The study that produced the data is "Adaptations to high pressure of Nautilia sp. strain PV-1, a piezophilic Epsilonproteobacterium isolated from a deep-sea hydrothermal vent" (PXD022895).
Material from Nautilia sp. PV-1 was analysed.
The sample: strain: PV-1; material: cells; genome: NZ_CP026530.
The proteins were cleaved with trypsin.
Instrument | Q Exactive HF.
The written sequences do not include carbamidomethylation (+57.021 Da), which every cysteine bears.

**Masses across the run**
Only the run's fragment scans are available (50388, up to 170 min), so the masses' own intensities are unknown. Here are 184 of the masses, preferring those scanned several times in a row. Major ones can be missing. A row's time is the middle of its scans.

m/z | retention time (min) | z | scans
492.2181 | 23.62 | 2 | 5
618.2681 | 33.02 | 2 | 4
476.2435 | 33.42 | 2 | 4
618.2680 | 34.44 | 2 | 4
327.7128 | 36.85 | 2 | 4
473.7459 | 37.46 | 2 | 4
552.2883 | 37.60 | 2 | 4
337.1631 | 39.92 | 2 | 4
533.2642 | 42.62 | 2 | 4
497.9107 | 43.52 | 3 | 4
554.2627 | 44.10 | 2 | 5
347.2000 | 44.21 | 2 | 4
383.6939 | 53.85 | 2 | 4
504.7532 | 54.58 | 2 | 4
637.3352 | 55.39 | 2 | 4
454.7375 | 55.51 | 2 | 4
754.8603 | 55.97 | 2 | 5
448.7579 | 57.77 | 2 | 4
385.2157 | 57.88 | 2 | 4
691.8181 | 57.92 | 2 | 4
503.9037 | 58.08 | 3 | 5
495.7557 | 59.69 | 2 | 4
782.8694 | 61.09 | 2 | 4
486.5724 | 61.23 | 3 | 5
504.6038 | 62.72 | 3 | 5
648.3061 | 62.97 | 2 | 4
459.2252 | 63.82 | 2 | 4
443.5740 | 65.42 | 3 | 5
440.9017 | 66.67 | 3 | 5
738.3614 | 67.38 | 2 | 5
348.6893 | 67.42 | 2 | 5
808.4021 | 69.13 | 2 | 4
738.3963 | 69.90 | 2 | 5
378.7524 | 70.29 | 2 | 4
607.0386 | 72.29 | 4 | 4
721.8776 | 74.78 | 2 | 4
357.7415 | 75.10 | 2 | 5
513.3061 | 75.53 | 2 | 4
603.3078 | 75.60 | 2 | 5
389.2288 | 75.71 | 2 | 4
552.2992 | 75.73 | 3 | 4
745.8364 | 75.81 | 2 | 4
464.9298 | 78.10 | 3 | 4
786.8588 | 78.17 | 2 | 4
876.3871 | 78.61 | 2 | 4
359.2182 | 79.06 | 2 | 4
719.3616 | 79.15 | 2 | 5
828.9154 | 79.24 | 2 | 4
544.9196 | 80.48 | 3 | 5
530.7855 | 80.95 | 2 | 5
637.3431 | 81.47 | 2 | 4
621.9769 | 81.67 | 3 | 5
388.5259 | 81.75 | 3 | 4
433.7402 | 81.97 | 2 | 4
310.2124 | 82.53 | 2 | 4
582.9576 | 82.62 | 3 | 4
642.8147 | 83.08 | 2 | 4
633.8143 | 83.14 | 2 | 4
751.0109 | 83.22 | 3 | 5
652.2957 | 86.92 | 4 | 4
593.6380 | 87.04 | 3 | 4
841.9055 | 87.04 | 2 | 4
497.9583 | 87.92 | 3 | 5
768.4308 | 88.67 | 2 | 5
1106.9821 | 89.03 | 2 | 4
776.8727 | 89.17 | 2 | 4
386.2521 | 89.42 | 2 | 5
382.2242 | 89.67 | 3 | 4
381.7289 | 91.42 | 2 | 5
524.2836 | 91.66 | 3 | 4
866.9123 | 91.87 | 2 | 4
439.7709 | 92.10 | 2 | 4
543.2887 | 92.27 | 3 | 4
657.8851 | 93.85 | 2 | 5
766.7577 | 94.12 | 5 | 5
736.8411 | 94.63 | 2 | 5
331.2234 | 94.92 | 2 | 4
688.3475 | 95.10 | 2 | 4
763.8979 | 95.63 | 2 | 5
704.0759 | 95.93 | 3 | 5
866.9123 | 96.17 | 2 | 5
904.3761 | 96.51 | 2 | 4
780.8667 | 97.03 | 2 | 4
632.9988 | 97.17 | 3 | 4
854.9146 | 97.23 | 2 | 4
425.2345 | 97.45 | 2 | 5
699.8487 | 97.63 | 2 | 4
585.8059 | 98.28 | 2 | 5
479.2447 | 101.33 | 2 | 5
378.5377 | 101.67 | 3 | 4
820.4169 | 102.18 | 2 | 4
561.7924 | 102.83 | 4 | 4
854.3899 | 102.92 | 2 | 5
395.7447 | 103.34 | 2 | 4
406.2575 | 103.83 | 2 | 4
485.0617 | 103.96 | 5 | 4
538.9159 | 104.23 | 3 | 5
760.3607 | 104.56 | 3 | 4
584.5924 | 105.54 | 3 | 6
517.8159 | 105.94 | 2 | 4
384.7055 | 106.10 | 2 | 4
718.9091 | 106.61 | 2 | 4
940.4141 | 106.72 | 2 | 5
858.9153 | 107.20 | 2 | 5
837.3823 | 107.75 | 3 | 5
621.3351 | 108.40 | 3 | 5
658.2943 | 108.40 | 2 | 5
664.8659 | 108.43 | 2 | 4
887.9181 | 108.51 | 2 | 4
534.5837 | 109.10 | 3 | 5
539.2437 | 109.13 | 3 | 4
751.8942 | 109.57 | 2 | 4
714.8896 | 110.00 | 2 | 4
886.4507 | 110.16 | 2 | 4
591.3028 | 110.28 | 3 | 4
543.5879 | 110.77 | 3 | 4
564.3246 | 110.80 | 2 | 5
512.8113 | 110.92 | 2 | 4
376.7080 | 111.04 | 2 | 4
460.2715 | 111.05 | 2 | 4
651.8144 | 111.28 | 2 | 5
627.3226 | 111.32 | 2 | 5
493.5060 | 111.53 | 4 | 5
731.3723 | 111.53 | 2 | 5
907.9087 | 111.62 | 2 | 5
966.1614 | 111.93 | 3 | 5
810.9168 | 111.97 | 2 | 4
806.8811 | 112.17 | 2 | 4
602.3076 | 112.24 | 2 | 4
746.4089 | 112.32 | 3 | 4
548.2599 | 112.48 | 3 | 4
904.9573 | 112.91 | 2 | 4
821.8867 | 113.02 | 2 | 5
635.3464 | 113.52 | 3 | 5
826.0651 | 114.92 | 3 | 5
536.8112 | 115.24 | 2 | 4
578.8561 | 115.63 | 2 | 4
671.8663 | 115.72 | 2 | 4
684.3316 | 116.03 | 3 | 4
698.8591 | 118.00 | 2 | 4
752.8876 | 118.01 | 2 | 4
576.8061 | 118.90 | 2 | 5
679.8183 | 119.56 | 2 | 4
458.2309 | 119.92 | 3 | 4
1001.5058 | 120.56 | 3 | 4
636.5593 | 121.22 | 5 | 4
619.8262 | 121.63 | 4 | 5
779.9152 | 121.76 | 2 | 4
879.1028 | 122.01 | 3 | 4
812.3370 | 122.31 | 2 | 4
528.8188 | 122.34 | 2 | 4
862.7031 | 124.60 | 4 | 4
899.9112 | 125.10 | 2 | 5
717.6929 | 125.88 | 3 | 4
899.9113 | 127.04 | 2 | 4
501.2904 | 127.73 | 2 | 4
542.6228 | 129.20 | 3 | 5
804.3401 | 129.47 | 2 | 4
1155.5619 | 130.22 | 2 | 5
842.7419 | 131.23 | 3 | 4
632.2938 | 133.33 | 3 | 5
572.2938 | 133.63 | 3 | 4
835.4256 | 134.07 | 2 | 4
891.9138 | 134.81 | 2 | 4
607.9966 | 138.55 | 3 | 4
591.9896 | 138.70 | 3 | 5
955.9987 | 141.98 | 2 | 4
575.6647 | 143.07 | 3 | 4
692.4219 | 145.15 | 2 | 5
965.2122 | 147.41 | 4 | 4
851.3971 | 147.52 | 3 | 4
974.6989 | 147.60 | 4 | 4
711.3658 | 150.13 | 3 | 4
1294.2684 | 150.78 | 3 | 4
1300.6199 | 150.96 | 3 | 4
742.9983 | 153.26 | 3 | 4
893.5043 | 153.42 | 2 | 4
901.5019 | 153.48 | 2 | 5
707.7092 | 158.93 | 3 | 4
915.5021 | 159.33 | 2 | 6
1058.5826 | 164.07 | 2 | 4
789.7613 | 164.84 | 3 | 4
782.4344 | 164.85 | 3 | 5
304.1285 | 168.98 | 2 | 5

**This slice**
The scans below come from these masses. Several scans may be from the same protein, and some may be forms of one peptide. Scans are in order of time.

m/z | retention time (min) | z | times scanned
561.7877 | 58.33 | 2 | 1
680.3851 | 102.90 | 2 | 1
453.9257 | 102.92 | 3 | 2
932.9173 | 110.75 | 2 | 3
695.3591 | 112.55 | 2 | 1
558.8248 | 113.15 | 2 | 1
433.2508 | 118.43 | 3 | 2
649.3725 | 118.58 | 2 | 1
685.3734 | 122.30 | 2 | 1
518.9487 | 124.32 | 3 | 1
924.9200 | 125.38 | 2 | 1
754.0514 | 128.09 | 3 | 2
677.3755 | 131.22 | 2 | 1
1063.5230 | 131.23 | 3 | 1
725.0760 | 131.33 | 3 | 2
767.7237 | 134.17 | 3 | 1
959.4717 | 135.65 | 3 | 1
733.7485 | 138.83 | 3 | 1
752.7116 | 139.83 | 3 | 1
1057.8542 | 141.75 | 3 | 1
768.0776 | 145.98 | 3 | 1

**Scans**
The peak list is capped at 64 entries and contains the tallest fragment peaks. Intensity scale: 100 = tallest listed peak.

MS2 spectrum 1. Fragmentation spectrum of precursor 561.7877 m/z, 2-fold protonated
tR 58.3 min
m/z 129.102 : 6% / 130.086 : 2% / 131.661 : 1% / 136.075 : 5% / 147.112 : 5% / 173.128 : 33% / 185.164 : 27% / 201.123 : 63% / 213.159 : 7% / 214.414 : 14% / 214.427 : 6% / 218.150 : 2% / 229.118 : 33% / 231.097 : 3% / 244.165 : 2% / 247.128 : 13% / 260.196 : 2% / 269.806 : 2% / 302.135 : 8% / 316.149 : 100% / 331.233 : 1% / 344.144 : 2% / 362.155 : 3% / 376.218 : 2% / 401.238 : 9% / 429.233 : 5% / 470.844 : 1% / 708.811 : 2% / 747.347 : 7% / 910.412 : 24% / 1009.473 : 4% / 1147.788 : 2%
Hits:
- IVYNEDELK: probable, 90%
Protein: Carbamoyl phosphate synthase large chain (carB, B9L7I5, Nautilia profundicola)
Ions assigned:
y1	147.112
y2	260.196
y6	747.347
y7	910.412
y8	1009.473
b2	213.159
b3	376.218
y1-H2O	129.102
y1-NH3	130.086
a2	185.164
immonium Y	136.075

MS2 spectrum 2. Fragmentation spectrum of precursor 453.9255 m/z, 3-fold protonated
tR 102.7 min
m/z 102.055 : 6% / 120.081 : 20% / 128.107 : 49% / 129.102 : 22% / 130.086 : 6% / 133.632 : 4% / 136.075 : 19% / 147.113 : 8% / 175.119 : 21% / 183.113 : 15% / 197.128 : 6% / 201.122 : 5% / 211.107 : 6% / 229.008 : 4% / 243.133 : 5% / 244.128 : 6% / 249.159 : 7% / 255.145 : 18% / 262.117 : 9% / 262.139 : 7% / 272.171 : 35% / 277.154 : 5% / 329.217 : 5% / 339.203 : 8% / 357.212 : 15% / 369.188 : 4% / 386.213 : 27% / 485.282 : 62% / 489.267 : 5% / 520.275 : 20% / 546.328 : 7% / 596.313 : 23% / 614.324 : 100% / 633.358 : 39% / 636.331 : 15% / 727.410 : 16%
Hits:
- DKLYLIEVNPR: confident, 99%
Protein: Carbamoyl phosphate synthase large chain (carB, B9L7I5, Nautilia profundicola)
Ions assigned:
y1	175.119
y2	272.171
y3	386.213
y4	485.282
y5	614.324
y6	727.410
b2	244.128
b3	357.212
b4	520.275
b5	633.358
y2-NH3	255.145
y3-NH3	369.188
y5-H2O	596.313
b3-H2O	339.203
a3	329.217
int. IE	243.133
int. LY-CO	249.159
int. LY	277.154
immonium E	102.055
immonium Y	136.075

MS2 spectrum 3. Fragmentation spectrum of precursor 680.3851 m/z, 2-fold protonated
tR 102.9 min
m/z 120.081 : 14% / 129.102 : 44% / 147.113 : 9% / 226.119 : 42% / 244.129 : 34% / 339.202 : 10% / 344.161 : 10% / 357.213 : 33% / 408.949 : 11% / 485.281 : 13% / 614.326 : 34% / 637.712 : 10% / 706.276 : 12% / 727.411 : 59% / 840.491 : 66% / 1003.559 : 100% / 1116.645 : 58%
Same neutral mass as scan 2, in a different charge state and at about the same time. The peaks in common include that scan's b2, b3, y4, y5 and y6.
Hits:
- DKLYLIEVNPR: confident, 99%
Protein: Carbamoyl phosphate synthase large chain (carB, B9L7I5, Nautilia profundicola)
Ions assigned:
y4	485.281
y5	614.326
y6	727.411
y7	840.491
y8	1003.559
y9	1116.645
b2	244.129
b3	357.213
b2-H2O	226.119
b3-H2O	339.202

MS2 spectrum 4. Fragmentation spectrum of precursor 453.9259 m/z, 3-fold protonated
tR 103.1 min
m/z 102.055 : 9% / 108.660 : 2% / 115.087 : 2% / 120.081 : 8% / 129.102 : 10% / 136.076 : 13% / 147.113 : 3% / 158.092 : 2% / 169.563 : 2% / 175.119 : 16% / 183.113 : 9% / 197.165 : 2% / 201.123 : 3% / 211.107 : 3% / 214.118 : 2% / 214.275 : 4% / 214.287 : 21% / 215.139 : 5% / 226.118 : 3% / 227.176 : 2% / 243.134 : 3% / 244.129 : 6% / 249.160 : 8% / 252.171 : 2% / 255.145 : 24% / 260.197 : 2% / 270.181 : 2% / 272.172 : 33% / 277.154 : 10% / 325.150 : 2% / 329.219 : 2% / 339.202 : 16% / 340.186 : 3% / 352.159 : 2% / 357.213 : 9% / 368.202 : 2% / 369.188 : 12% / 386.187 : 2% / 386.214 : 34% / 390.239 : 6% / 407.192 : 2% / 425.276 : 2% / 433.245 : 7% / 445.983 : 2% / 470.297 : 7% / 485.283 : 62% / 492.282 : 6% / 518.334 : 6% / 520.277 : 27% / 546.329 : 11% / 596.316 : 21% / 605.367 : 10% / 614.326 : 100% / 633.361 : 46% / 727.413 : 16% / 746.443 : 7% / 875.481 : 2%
The same neutral mass as scan 3, at another charge and at about the same time. The peaks in common include that scan's b2, b3, y4, y5 and y6.
Hits:
- DKLYLIEVNPR: confident, 99%
Protein: Carbamoyl phosphate synthase large chain (carB, B9L7I5, Nautilia profundicola)
Ions assigned:
y1	175.119
y2	272.172
y3	386.214
y4	485.283
y5	614.326
y6	727.413
b2	244.129
b3	357.213
b4	520.277
b5	633.361
b6	746.443
b7	875.481
y1-NH3	158.092
y2-NH3	255.145
y3-H2O	368.202
y3-NH3	369.188
y5-H2O	596.316
b2-H2O	226.118
b3-H2O	339.202
b3-NH3	340.186
a3	329.219
a4	492.282
a5	605.367
int. VN	214.118
int. IE-CO	215.139
int. LI	227.176
int. IE	243.134
int. LY-CO	249.160
int. LY	277.154
int. LYL	390.239
int. KLYL	518.334
immonium E	102.055
immonium Y	136.076

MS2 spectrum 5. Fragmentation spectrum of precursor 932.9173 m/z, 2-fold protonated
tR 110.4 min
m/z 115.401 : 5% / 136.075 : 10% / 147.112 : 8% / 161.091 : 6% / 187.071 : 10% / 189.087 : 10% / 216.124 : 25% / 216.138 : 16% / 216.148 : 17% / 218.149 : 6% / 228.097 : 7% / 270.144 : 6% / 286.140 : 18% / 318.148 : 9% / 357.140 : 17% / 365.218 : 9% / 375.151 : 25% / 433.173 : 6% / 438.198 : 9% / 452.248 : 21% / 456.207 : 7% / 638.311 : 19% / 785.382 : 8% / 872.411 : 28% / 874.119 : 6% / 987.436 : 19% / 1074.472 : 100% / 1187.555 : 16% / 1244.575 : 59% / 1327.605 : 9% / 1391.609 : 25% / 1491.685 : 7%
Hits:
- STGEVM[Oxidation]GISDSFGESFAK: confident, 99%
Protein: Carbamoyl phosphate synthase large chain (carB, B9L7I5, Nautilia profundicola)
Ions assigned:
y1	147.112
y2	218.149
y3	365.218
y4	452.248
y6	638.311
y7	785.382
y8	872.411
y9	987.436
y10	1074.472
y11	1187.555
y12	1244.575
y13	1391.609
b2	189.087
b4	375.151
y13-CH4SO	1327.605
b3-H2O	228.097
b4-H2O	357.140
b5-H2O	456.207
a2	161.091
int. GE	187.071
int. GEV	286.140
int. M[Oxidation]GI	318.148
int. GEVM[Oxidation]	433.173

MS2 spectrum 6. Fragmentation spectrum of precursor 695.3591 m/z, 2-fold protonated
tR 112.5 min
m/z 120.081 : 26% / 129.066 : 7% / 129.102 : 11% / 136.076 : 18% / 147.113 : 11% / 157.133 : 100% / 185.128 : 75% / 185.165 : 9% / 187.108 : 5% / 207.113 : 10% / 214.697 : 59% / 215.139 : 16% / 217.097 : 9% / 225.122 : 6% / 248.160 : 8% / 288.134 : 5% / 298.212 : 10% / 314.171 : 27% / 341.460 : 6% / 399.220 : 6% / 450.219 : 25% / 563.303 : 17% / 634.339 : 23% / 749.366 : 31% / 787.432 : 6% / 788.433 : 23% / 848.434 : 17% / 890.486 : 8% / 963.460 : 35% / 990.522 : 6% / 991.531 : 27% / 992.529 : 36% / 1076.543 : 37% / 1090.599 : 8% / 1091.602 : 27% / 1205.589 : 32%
Hits:
- AIELDVDAISDTK: confident, 99%
Protein: Carbamoyl phosphate synthase large chain (carB, B9L7I5, Nautilia profundicola)
Ions assigned:
y1	147.113
y2	248.160
y4	450.219
y5	563.303
y6	634.339
y7	749.366
y8	848.434
y9	963.460
y10	1076.543
y11	1205.589
b2	185.128
b3	314.171
y1-H2O	129.102
a2	157.133
int. VDAI	399.220

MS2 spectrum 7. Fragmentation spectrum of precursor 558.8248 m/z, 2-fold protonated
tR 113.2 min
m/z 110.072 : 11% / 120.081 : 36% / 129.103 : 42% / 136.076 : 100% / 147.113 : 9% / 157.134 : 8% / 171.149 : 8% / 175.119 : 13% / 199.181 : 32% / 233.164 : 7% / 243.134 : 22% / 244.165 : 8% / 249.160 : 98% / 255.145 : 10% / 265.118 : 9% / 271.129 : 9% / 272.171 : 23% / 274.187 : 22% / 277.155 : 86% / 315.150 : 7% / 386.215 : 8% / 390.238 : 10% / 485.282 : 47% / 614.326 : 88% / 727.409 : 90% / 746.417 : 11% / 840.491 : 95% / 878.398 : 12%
Against scan 2, this peptide measures about 243.12 Da lighter. Recurring here: scan 2's y1, y2, y3, y4, y5 and y6. Moved by the same mass: scan 2's b4 to 277.155 (b2 here), b5 to 390.238 (b3 here).
Hits:
- LYLIEVNPR: confident, 99%
Protein: Carbamoyl phosphate synthase large chain (carB, B9L7I5, Nautilia profundicola)
Ions assigned:
y1	175.119
y2	272.171
y3	386.215
y4	485.282
y5	614.326
y6	727.409
y7	840.491
b2	277.155
b3	390.238
y2-NH3	255.145
a2	249.160
int. IE	243.134
immonium Y	136.076

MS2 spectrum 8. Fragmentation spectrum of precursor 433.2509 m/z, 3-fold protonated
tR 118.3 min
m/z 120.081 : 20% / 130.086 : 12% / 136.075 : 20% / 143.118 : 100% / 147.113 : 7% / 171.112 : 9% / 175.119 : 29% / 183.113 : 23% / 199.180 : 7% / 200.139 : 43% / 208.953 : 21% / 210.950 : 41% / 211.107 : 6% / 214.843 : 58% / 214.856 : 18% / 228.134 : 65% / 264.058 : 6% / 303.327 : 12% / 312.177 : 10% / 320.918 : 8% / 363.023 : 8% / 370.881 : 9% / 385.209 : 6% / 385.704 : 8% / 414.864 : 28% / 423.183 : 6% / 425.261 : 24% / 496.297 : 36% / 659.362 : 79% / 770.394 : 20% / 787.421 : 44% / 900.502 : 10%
Hits:
- GLLNIQYALHR: confident, 99%
Protein: Carbamoyl phosphate synthase large chain (carB, B9L7I5, Nautilia profundicola)
Ions assigned:
y1	175.119
y2	312.177
y3	425.261
y4	496.297
y5	659.362
y6	787.421
y7	900.502
b2	171.112
y6-NH3	770.394
y6-NH3^2+	385.704
a2	143.118
int. LN-CO	200.139
int. LN	228.134
immonium Y	136.075

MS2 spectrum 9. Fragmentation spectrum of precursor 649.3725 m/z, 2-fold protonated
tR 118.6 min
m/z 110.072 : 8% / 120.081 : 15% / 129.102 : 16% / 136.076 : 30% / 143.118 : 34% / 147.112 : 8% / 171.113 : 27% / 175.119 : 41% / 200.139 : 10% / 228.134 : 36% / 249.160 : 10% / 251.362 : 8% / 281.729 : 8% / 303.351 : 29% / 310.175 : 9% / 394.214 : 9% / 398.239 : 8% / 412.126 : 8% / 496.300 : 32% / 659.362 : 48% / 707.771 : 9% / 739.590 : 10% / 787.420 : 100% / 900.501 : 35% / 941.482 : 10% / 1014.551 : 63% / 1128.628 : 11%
The same neutral mass as scan 8, in a different charge state and at about the same time. Shared peaks include that scan's b2, y1, y4, y5, y6 and y7.
Hits:
- GLLNIQYALHR: confident, 99%
Protein: Carbamoyl phosphate synthase large chain (carB, B9L7I5, Nautilia profundicola)
Ions assigned:
y1	175.119
y4	496.300
y5	659.362
y6	787.420
y6^2+	394.214
y7	900.501
y8	1014.551
b2	171.113
b4	398.239
a2	143.118
int. LN-CO	200.139
int. LN	228.134
immonium H	110.072
immonium Y	136.076

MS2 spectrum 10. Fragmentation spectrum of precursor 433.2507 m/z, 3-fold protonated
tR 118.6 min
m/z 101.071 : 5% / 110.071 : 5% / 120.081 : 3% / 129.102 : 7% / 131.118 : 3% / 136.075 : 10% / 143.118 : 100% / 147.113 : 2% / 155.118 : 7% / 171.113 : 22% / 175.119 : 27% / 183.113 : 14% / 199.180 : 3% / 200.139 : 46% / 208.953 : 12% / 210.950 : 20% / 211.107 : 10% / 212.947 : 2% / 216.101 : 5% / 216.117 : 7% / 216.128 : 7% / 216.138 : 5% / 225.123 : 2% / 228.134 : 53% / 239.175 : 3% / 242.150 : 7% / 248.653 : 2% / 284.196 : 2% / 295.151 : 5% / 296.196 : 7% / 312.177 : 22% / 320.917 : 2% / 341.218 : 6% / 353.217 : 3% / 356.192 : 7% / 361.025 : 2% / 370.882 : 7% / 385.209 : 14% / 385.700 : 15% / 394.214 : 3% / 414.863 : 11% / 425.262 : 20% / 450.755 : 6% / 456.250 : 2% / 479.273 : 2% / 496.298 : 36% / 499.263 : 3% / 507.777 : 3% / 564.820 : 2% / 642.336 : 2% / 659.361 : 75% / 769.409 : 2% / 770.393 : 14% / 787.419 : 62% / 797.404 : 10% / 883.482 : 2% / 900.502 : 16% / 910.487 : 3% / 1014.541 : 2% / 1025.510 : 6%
Same neutral mass as scan 9, in a different charge state and at about the same time. The peaks in common include that scan's b2, y1, y4, y5, y6, y6^2+, y7 and y8.
Hits:
- GLLNIQYALHR: confident, 99%
Protein: Carbamoyl phosphate synthase large chain (carB, B9L7I5, Nautilia profundicola)
Ions assigned:
y1	175.119
y2	312.177
y3	425.262
y4	496.298
y4^2+	248.653
y5	659.361
y6	787.419
y6^2+	394.214
y7	900.502
y7^2+	450.755
y8	1014.541
y8^2+	507.777
b2	171.113
b3	284.196
y2-NH3	295.151
y4-NH3	479.273
y5-NH3	642.336
y6-NH3	770.393
y6-NH3^2+	385.700
y7-NH3	883.482
y8-NH3^2+	499.263
a2	143.118
int. LN-CO	200.139
int. LN	228.134
int. IQ	242.150
int. LLN	341.218
int. NIQ	356.192
immonium Q	101.071
immonium H	110.071
immonium Y	136.075

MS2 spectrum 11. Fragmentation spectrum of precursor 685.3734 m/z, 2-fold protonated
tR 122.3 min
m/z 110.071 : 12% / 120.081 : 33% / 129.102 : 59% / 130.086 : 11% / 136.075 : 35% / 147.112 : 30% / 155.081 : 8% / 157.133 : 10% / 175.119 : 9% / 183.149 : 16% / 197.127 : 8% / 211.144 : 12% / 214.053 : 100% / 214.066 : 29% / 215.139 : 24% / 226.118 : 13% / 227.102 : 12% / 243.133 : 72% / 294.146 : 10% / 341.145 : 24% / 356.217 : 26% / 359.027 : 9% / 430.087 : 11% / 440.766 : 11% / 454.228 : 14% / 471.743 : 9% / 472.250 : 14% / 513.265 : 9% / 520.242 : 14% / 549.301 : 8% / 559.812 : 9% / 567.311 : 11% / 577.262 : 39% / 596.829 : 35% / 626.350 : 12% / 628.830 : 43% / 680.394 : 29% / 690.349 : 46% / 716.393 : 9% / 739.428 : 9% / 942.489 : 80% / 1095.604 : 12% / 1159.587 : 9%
Hits:
- LPGADLILGPEM[Oxidation]K: confident, 99%
Protein: Carbamoyl phosphate synthase large chain (carB, B9L7I5, Nautilia profundicola)
Ions assigned:
y1	147.112
y2	294.146
y4	520.242
y5	577.262
y6	690.349
y11	1159.587
y12^2+	628.830
b2	211.144
b5	454.228
b6	567.311
b7	680.394
y1-H2O	129.102
y1-NH3	130.086
y5-CH4SO	513.265
y6-CH4SO	626.350
y7-CH4SO	739.428
y11-CH4SO	1095.604
y12-CH4SO^2+	596.829
b6-H2O	549.301
a2	183.149
int. PGA	226.118
int. PGAD	341.145

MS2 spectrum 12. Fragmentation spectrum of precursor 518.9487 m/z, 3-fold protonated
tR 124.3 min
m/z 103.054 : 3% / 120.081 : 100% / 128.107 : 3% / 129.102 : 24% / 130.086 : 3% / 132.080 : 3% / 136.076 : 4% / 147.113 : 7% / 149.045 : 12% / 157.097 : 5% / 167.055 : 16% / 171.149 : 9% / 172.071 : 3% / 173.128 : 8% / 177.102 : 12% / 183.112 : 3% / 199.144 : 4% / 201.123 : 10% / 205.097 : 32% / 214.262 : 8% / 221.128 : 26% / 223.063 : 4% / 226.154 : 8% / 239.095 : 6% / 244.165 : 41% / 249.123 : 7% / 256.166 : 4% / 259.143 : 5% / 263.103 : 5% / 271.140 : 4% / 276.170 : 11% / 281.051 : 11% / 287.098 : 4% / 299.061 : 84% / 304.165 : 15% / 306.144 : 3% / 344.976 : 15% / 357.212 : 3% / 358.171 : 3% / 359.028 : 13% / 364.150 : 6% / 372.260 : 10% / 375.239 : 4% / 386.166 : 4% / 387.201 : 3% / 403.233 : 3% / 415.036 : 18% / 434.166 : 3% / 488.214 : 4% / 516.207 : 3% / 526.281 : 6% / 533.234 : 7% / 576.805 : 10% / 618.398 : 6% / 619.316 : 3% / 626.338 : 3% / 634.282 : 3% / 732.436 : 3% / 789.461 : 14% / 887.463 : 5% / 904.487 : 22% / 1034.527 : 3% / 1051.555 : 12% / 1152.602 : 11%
Hits:
- FGVVTFDGNVFKPK: confident, 99%
Protein: Carbamoyl phosphate synthase large chain (carB, B9L7I5, Nautilia profundicola)
Ions assigned:
y1	147.113
y2	244.165
y3	372.260
y5	618.398
y6	732.436
y7	789.461
y8	904.487
y9	1051.555
y9^2+	526.281
y10	1152.602
y10^2+	576.805
y11^2+	626.338
b2	205.097
b3	304.165
b4	403.233
y1-H2O	129.102
y1-NH3	130.086
y2-H2O	226.154
y8-NH3	887.463
y9-NH3	1034.527
a2	177.102
a3	276.170
a4	375.239
int. GV	157.097
int. VV-CO	171.149
int. GN	172.071
int. VT-CO	173.128
int. VT-H2O	183.112
int. VV	199.144
int. VT	201.123
int. TF-CO	221.128
int. TF	249.123
int. GVV	256.166
int. FD	263.103
int. GNV	271.140
int. DGN	287.098
int. GVVT	357.212
int. TFD	364.150
int. DGNV	386.166
int. FDGN	434.166
immonium F	120.081

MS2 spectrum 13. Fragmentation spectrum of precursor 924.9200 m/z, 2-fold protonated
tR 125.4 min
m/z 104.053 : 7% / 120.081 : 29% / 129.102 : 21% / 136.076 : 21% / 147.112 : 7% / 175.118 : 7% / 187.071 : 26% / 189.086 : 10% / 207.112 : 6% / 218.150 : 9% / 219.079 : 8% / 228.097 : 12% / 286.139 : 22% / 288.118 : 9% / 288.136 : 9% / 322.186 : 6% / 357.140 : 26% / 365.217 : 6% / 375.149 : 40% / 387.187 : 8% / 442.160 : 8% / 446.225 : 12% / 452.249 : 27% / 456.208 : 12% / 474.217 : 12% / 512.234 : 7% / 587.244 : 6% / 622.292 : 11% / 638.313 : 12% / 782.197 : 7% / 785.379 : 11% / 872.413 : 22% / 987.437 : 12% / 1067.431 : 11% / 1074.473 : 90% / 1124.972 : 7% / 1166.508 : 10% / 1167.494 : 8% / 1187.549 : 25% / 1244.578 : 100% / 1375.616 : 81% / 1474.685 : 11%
Relative to scan 5, the neutral mass is about 15.99 Da lighter. Recurring here: scan 5's y4, y6, y7, y8, y9, y10, y11 and y12. Shifted by that mass: that scan's y13 to 1375.616.
Hits:
- STGEVMGISDSFGESFAK: confident, 99%
Protein: Carbamoyl phosphate synthase large chain (carB, B9L7I5, Nautilia profundicola)
Ions assigned:
y1	147.112
y2	218.150
y3	365.217
y4	452.249
y6	638.313
y7	785.379
y8	872.413
y9	987.437
y10	1074.473
y11	1187.549
y12	1244.578
y13	1375.616
y14	1474.685
b2	189.086
b4	375.149
b5	474.217
y1-H2O	129.102
b3-H2O	228.097
b4-H2O	357.140
b5-H2O	456.208
b6-H2O	587.244
a5	446.225
int. GE	187.071
int. GEV	286.139
int. TGE	288.118
int. VMG	288.136
int. TGEV	387.187
immonium M	104.053
immonium F	120.081

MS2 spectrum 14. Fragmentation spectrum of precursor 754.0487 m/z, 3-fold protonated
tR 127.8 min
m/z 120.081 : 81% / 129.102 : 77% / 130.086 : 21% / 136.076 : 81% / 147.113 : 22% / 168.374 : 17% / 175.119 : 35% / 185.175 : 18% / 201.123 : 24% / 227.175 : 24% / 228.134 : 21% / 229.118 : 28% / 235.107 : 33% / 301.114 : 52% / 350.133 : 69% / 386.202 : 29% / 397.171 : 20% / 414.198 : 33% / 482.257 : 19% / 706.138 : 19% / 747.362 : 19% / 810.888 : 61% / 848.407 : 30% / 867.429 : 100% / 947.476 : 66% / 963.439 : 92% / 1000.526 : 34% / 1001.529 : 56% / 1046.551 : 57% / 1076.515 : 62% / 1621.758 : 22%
Hits:
- IN[Deamidated]ANIIGTSAEVIDTAEDREK: likely, 70%
- INAN[Deamidated]IIGTSAEVIDTAEDREK: unlikely, 20%
Protein: Carbamoyl phosphate synthase large chain (carB, B9L7I5, Nautilia profundicola)
Ions assigned (top candidate):
y1	147.113
y6	747.362
y7	848.407
y8	963.439
y9	1076.515
y15^2+	810.888
y16^2+	867.429
b2	229.118
b4	414.198
y1-H2O	129.102
y1-NH3	130.086
b4-NH3	397.171
a2	201.123
a4	386.202
int. N[Deamidated]AN	301.114

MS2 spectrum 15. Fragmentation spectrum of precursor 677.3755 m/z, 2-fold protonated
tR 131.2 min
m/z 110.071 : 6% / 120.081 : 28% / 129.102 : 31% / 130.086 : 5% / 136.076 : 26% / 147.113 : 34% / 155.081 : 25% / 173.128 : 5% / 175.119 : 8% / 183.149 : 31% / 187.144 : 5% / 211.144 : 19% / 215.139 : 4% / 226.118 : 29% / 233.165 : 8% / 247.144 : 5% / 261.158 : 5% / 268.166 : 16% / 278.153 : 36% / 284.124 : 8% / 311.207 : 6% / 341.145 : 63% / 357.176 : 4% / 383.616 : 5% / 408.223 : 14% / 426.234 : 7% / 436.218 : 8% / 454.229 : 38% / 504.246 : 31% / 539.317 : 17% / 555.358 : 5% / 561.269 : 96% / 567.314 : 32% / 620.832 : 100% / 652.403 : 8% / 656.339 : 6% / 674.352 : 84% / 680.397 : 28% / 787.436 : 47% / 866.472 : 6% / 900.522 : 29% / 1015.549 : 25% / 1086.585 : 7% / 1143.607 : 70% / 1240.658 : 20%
Relative to scan 11, this peptide measures about 16.00 Da lighter. Shared peaks include that scan's b2, b5, b6, b7 and y1. Moved by the same mass: that scan's y2 to 278.153, y4 to 504.246, y5 to 561.269, y6 to 674.352, y11 to 1143.607.
Hits:
- LPGADLILGPEMK: confident, 99%
Protein: Carbamoyl phosphate synthase large chain (carB, B9L7I5, Nautilia profundicola)
Ions assigned:
y1	147.113
y2	278.153
y4	504.246
y5	561.269
y6	674.352
y7	787.436
y8	900.522
y9	1015.549
y10	1086.585
y11	1143.607
y12	1240.658
y12^2+	620.832
b2	211.144
b3	268.166
b5	454.229
b6	567.314
b7	680.397
y1-H2O	129.102
y1-NH3	130.086
y6-H2O	656.339
b5-H2O	436.218
a2	183.149
a5	426.234
a6	539.317
a7	652.403
int. PG	155.081
int. PGA	226.118
int. GPE	284.124
int. PGAD	341.145
int. GADL	357.176

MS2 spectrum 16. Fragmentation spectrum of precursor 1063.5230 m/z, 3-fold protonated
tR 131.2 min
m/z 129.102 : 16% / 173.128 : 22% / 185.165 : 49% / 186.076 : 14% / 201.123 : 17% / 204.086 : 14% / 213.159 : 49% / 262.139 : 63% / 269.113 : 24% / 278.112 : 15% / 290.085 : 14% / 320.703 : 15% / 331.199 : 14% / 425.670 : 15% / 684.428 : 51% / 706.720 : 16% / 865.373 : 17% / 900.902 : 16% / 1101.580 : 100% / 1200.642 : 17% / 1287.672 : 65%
Hits:
- IVYNEDELKAYM[Oxidation]DEAVSVSNESPVLIDK selected as M+2: probable, 90%
Protein: Carbamoyl phosphate synthase large chain (carB, B9L7I5, Nautilia profundicola)
Ions assigned:
y2	262.139
y6	684.428
y10	1101.580
y11	1200.642
y12	1287.672
b2	213.159
b15^2+	900.902
y1-H2O	129.102
a2	185.165
int. YN	278.112

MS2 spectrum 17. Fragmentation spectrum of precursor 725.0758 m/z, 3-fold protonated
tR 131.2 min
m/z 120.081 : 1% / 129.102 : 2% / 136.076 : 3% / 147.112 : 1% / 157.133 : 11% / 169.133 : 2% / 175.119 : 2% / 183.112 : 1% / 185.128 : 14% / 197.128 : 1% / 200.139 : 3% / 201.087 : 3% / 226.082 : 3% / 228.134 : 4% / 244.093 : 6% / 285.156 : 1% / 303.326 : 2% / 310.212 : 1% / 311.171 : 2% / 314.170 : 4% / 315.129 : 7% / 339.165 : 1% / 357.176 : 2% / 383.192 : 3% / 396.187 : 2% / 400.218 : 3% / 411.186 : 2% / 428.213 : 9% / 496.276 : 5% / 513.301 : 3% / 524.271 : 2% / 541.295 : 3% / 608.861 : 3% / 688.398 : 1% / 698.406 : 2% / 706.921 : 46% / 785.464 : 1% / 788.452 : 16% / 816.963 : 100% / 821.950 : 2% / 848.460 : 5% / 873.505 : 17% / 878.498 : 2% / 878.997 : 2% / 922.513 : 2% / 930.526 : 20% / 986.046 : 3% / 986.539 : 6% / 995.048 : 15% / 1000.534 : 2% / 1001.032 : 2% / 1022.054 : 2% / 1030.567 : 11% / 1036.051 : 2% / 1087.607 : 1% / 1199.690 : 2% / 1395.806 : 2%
Hits:
- IAENIGYPVLVRPSYVLGGR: confident, 99%
Protein: Carbamoyl phosphate synthase large chain (carB, B9L7I5, Nautilia profundicola)
Ions assigned:
y1	175.119
y8	848.460
y11^2+	608.861
y13^2+	706.921
y14^2+	788.452
y15^2+	816.963
y16^2+	873.505
y17^2+	930.526
y18^2+	995.048
y19^2+	1030.567
b2	185.128
b3	314.170
b4	428.213
b5	541.295
y11-NH3	1199.690
y13-NH3	1395.806
y13-NH3^2+	698.406
y18-H2O^2+	986.046
y19-NH3^2+	1022.054
b4-NH3	411.186
b5-NH3	524.271
a2	157.133
a4	400.218
a5	513.301
int. PV-CO	169.133
int. PV	197.128
int. NI-CO	200.139
int. AE	201.087
int. EN-H2O	226.082
int. NI	228.134
int. EN	244.093
int. NIG	285.156
int. PVL	310.212
int. AEN	315.129
int. ENI-H2O	339.165
int. ENI	357.176
immonium Y	136.076

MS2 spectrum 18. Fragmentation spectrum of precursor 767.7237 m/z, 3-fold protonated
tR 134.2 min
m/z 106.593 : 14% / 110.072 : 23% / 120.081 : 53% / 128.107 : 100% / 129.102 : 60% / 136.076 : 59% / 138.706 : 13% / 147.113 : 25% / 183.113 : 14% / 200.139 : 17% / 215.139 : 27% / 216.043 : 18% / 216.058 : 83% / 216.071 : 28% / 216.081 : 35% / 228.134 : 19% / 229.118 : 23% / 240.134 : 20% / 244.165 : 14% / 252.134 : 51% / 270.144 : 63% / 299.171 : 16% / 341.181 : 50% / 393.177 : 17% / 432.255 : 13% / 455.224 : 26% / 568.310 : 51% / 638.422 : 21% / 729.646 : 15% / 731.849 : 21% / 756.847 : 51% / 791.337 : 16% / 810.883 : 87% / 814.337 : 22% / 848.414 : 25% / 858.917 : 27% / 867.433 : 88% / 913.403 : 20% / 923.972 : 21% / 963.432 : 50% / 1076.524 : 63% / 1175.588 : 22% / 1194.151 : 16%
Hits:
- [Acetyl]-INANIIGTSAEVIDTAEDREK: probable, 90%
Protein: Carbamoyl phosphate synthase large chain (carB, B9L7I5, Nautilia profundicola)
Ions assigned:
y1	147.113
y3	432.255
y7	848.414
y8	963.432
y9	1076.524
y10	1175.588
y13^2+	731.849
y15^2+	810.883
y16^2+	867.433
y17^2+	923.972
b2	270.144
b3	341.181
b4	455.224
b5	568.310
y1-H2O	129.102
y16-NH3^2+	858.917
b2-H2O	252.134
a1	128.107
int. NI-CO	200.139
int. NI	228.134
int. EV	229.118
int. ANI	299.171

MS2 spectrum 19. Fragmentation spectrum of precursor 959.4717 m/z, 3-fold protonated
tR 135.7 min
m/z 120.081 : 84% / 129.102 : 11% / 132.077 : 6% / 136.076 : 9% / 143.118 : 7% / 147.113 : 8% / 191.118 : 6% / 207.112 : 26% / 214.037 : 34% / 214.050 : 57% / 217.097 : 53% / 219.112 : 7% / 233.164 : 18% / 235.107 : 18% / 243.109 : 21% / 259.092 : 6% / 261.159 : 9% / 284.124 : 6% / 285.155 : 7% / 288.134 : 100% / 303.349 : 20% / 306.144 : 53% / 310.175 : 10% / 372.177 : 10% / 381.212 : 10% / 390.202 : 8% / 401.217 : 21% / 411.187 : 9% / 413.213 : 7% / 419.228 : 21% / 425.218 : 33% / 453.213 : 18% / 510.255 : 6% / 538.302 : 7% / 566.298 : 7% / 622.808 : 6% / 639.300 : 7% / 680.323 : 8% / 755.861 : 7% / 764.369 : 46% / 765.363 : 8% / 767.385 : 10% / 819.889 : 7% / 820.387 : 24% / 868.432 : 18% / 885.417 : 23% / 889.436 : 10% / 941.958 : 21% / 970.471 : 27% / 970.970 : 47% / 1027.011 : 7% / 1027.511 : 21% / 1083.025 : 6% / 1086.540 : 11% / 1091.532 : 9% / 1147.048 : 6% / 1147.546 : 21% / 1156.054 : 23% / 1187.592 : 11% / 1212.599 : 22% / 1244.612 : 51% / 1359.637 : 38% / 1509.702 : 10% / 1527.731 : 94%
Hits:
- FSAFIEELGLNQPAN[Deamidated]GTAFTKEEAYK: confident, 99%
Protein: Carbamoyl phosphate synthase large chain (carB, B9L7I5, Nautilia profundicola)
Ions assigned:
y1	147.113
y2	310.175
y3	381.212
y4	510.255
y5	639.300
y6	767.385
y7	868.432
y9	1086.540
y10	1187.592
y11	1244.612
y11^2+	622.808
y12	1359.637
y12^2+	680.323
y14	1527.731
y14^2+	764.369
y16^2+	885.417
y17^2+	941.958
y18^2+	970.471
y19^2+	1027.011
y20^2+	1091.532
y21^2+	1156.054
y22^2+	1212.599
b2	235.107
b3	306.144
b4	453.213
b5	566.298
y1-H2O	129.102
y14-NH3^2+	755.861
y15-NH3^2+	819.889
y20-NH3^2+	1083.025
y21-H2O^2+	1147.048
y21-NH3^2+	1147.546
b2-H2O	217.097
b3-H2O	288.134
a2	207.112
a4	425.218
a5	538.302
int. AF-CO	191.118
int. AF	219.112
int. FI-CO	233.164
int. NQ	243.109
int. EE	259.092
int. FI	261.159
int. PAN[Deamidated]	284.124
int. GLN	285.155
int. IEE	372.177
int. FIE	390.202
int. GLNQ	413.213
int. SAFI	419.228
immonium F	120.081
immonium Y	136.076
y18^2+ isotope	970.970

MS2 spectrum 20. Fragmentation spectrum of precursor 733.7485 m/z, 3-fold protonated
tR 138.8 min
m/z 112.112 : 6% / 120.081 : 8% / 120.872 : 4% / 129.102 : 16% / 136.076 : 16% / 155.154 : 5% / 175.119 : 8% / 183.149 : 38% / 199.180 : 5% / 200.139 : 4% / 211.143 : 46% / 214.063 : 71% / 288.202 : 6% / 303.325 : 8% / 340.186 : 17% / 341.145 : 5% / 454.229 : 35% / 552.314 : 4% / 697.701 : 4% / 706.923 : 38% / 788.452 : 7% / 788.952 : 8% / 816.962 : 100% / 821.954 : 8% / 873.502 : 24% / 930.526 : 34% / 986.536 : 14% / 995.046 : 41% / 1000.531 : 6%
Hits:
- [Delta:H(2)C(2)]-IAENIGYPVLVRPSYVLGGR: unlikely, 35%
- another sequence or form: likely, 65%
Protein: Carbamoyl phosphate synthase large chain (carB, B9L7I5, Nautilia profundicola), if the peptide is right
Ions assigned:
y1	175.119
y10^2+	552.314
y13^2+	706.923
y14^2+	788.452
y15^2+	816.962
y16^2+	873.502
y17^2+	930.526
y18^2+	995.046
b2	211.143
b3	340.186
b4	454.229
a1	112.112
a2	183.149
immonium Y	136.076
y14^2+ isotope	788.952

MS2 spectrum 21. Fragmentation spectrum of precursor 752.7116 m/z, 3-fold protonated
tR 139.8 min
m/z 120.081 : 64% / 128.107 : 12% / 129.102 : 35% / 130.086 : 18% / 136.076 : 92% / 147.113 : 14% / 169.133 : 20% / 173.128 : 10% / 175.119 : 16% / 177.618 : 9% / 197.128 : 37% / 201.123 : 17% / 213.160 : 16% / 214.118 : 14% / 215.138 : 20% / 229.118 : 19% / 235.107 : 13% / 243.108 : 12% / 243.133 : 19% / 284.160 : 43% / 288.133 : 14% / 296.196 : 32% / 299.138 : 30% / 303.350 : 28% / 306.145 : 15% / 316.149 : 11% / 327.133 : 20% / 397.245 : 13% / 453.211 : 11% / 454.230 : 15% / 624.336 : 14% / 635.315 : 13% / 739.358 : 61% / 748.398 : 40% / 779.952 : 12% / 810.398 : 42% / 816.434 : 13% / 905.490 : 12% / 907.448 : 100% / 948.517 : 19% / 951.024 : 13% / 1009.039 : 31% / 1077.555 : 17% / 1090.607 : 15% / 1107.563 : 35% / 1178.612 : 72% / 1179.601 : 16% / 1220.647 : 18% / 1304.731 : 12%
Relative to scan 19, this peptide measures about 620.28 Da lighter. The peaks in common include that scan's b2, b3, b4 and y1. Moved by the same mass, divided by the ion's charge: that scan's y11 to 624.336 (y6 here), y12 to 739.358 (y7 here), y14 to 907.448 (y9 here), y14^2+ to 454.230 (y9^2+ here).
Hits:
- FSAFIEELGLNQPAN[Deamidated]GTAFTK: confident, 98%
Protein: Carbamoyl phosphate synthase large chain (carB, B9L7I5, Nautilia profundicola)
Ions assigned:
y1	147.113
y5^2+	284.160
y6	624.336
y7	739.358
y8	810.398
y9	907.448
y9^2+	454.230
b2	235.107
b3	306.145
b4	453.211
b10	1107.563
y1-H2O	129.102
y1-NH3	130.086
b3-H2O	288.133
immonium F	120.081

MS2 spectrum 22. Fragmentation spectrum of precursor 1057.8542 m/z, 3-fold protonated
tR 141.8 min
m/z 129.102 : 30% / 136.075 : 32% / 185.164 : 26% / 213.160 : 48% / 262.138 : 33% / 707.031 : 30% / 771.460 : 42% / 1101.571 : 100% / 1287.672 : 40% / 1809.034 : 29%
Hits:
- IVYNEDELKAYMDEAVSVSNESPVLIDK selected as M+1: possible, 60%
- another sequence or form: possible, 40%
Protein: Carbamoyl phosphate synthase large chain (carB, B9L7I5, Nautilia profundicola), if the peptide is right
Ions assigned:
y2	262.138
y7	771.460
y10	1101.571
y12	1287.672
b2	213.160
y1-H2O	129.102
a2	185.164
immonium Y	136.075

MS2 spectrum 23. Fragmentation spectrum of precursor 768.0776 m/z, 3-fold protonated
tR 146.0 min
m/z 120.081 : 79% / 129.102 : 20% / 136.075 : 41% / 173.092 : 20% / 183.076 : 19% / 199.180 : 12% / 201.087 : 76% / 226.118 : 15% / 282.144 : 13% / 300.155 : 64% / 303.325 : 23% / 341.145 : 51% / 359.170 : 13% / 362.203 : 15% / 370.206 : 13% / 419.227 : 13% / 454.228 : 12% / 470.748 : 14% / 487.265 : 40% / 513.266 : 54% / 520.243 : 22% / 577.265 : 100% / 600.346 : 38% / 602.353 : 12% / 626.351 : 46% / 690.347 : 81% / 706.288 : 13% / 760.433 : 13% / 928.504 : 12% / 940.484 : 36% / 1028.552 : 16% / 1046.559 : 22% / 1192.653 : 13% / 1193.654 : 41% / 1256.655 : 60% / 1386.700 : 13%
Relative to scan 11, this peptide measures about 932.48 Da heavier. Shared peaks include that scan's y4, y5 and y6. Moved by the same mass: scan 11's b5 to 1386.700 (b13 here).
Hits:
- EAVFPFNKLPGADLILGPEM[Oxidation]K: probable, 90%
Protein: Carbamoyl phosphate synthase large chain (carB, B9L7I5, Nautilia profundicola)
Ions assigned:
y4	520.243
y5	577.265
y6	690.347
y12	1256.655
y17^2+	928.504
b2	201.087
b3	300.155
b9	1046.559
b13	1386.700
y1-H2O	129.102
y5-CH4SO	513.266
y6-CH4SO	626.351
y12-CH4SO	1192.653
b2-H2O	183.076
b3-H2O	282.144
b9-H2O	1028.552
a2	173.092
int. PGA	226.118
int. PGAD	341.145
int. PFN	359.170
int. PGADL	454.228
int. PFNK	487.265
int. PFNKL	600.346
immonium F	120.081

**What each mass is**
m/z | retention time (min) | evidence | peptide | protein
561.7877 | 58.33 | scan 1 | IVYNEDELK | carB
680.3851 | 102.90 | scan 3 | DKLYLIEVNPR | carB
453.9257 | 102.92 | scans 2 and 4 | DKLYLIEVNPR | carB
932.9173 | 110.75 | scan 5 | STGEVM[Oxidation]GISDSFGESFAK | carB
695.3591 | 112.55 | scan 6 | AIELDVDAISDTK | carB
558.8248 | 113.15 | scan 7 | LYLIEVNPR | carB
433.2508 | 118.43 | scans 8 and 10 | GLLNIQYALHR | carB
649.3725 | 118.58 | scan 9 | GLLNIQYALHR | carB
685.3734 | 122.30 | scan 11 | LPGADLILGPEM[Oxidation]K | carB
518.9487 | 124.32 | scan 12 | FGVVTFDGNVFKPK | carB
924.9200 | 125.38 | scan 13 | STGEVMGISDSFGESFAK | carB
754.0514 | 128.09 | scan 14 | IN[Deamidated]ANIIGTSAEVIDTAEDREK (uncertain) | carB
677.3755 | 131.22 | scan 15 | LPGADLILGPEMK | carB
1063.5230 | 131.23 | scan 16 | IVYNEDELKAYM[Oxidation]DEAVSVSNESPVLIDK selected as M+2 | carB
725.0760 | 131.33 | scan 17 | IAENIGYPVLVRPSYVLGGR | carB
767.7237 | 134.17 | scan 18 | [Acetyl]-INANIIGTSAEVIDTAEDREK | carB
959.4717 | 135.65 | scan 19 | FSAFIEELGLNQPAN[Deamidated]GTAFTKEEAYK | carB
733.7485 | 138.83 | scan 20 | [Delta:H(2)C(2)]-IAENIGYPVLVRPSYVLGGR (only a guess) | carB, if the peptide is right
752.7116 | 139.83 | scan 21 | FSAFIEELGLNQPAN[Deamidated]GTAFTK | carB
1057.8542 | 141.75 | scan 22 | IVYNEDELKAYMDEAVSVSNESPVLIDK selected as M+1 (uncertain) | carB, if the peptide is right
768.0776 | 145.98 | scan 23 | EAVFPFNKLPGADLILGPEM[Oxidation]K | carB

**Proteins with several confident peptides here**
- Scans 1, 2, 3, 4, 5, 6, 7, 8, 9, 10, 11, 12, 13, 14, 15, 16, 17, 18, 19, 21 and 23: 14 peptides of Carbamoyl phosphate synthase large chain (carB, B9L7I5, Nautilia profundicola). These scans cover residues 650-716, 720-747, 752-764, 817-838, 887-900 and 909-947 of its 1090 residues. Scans 20 and 22 may belong here too.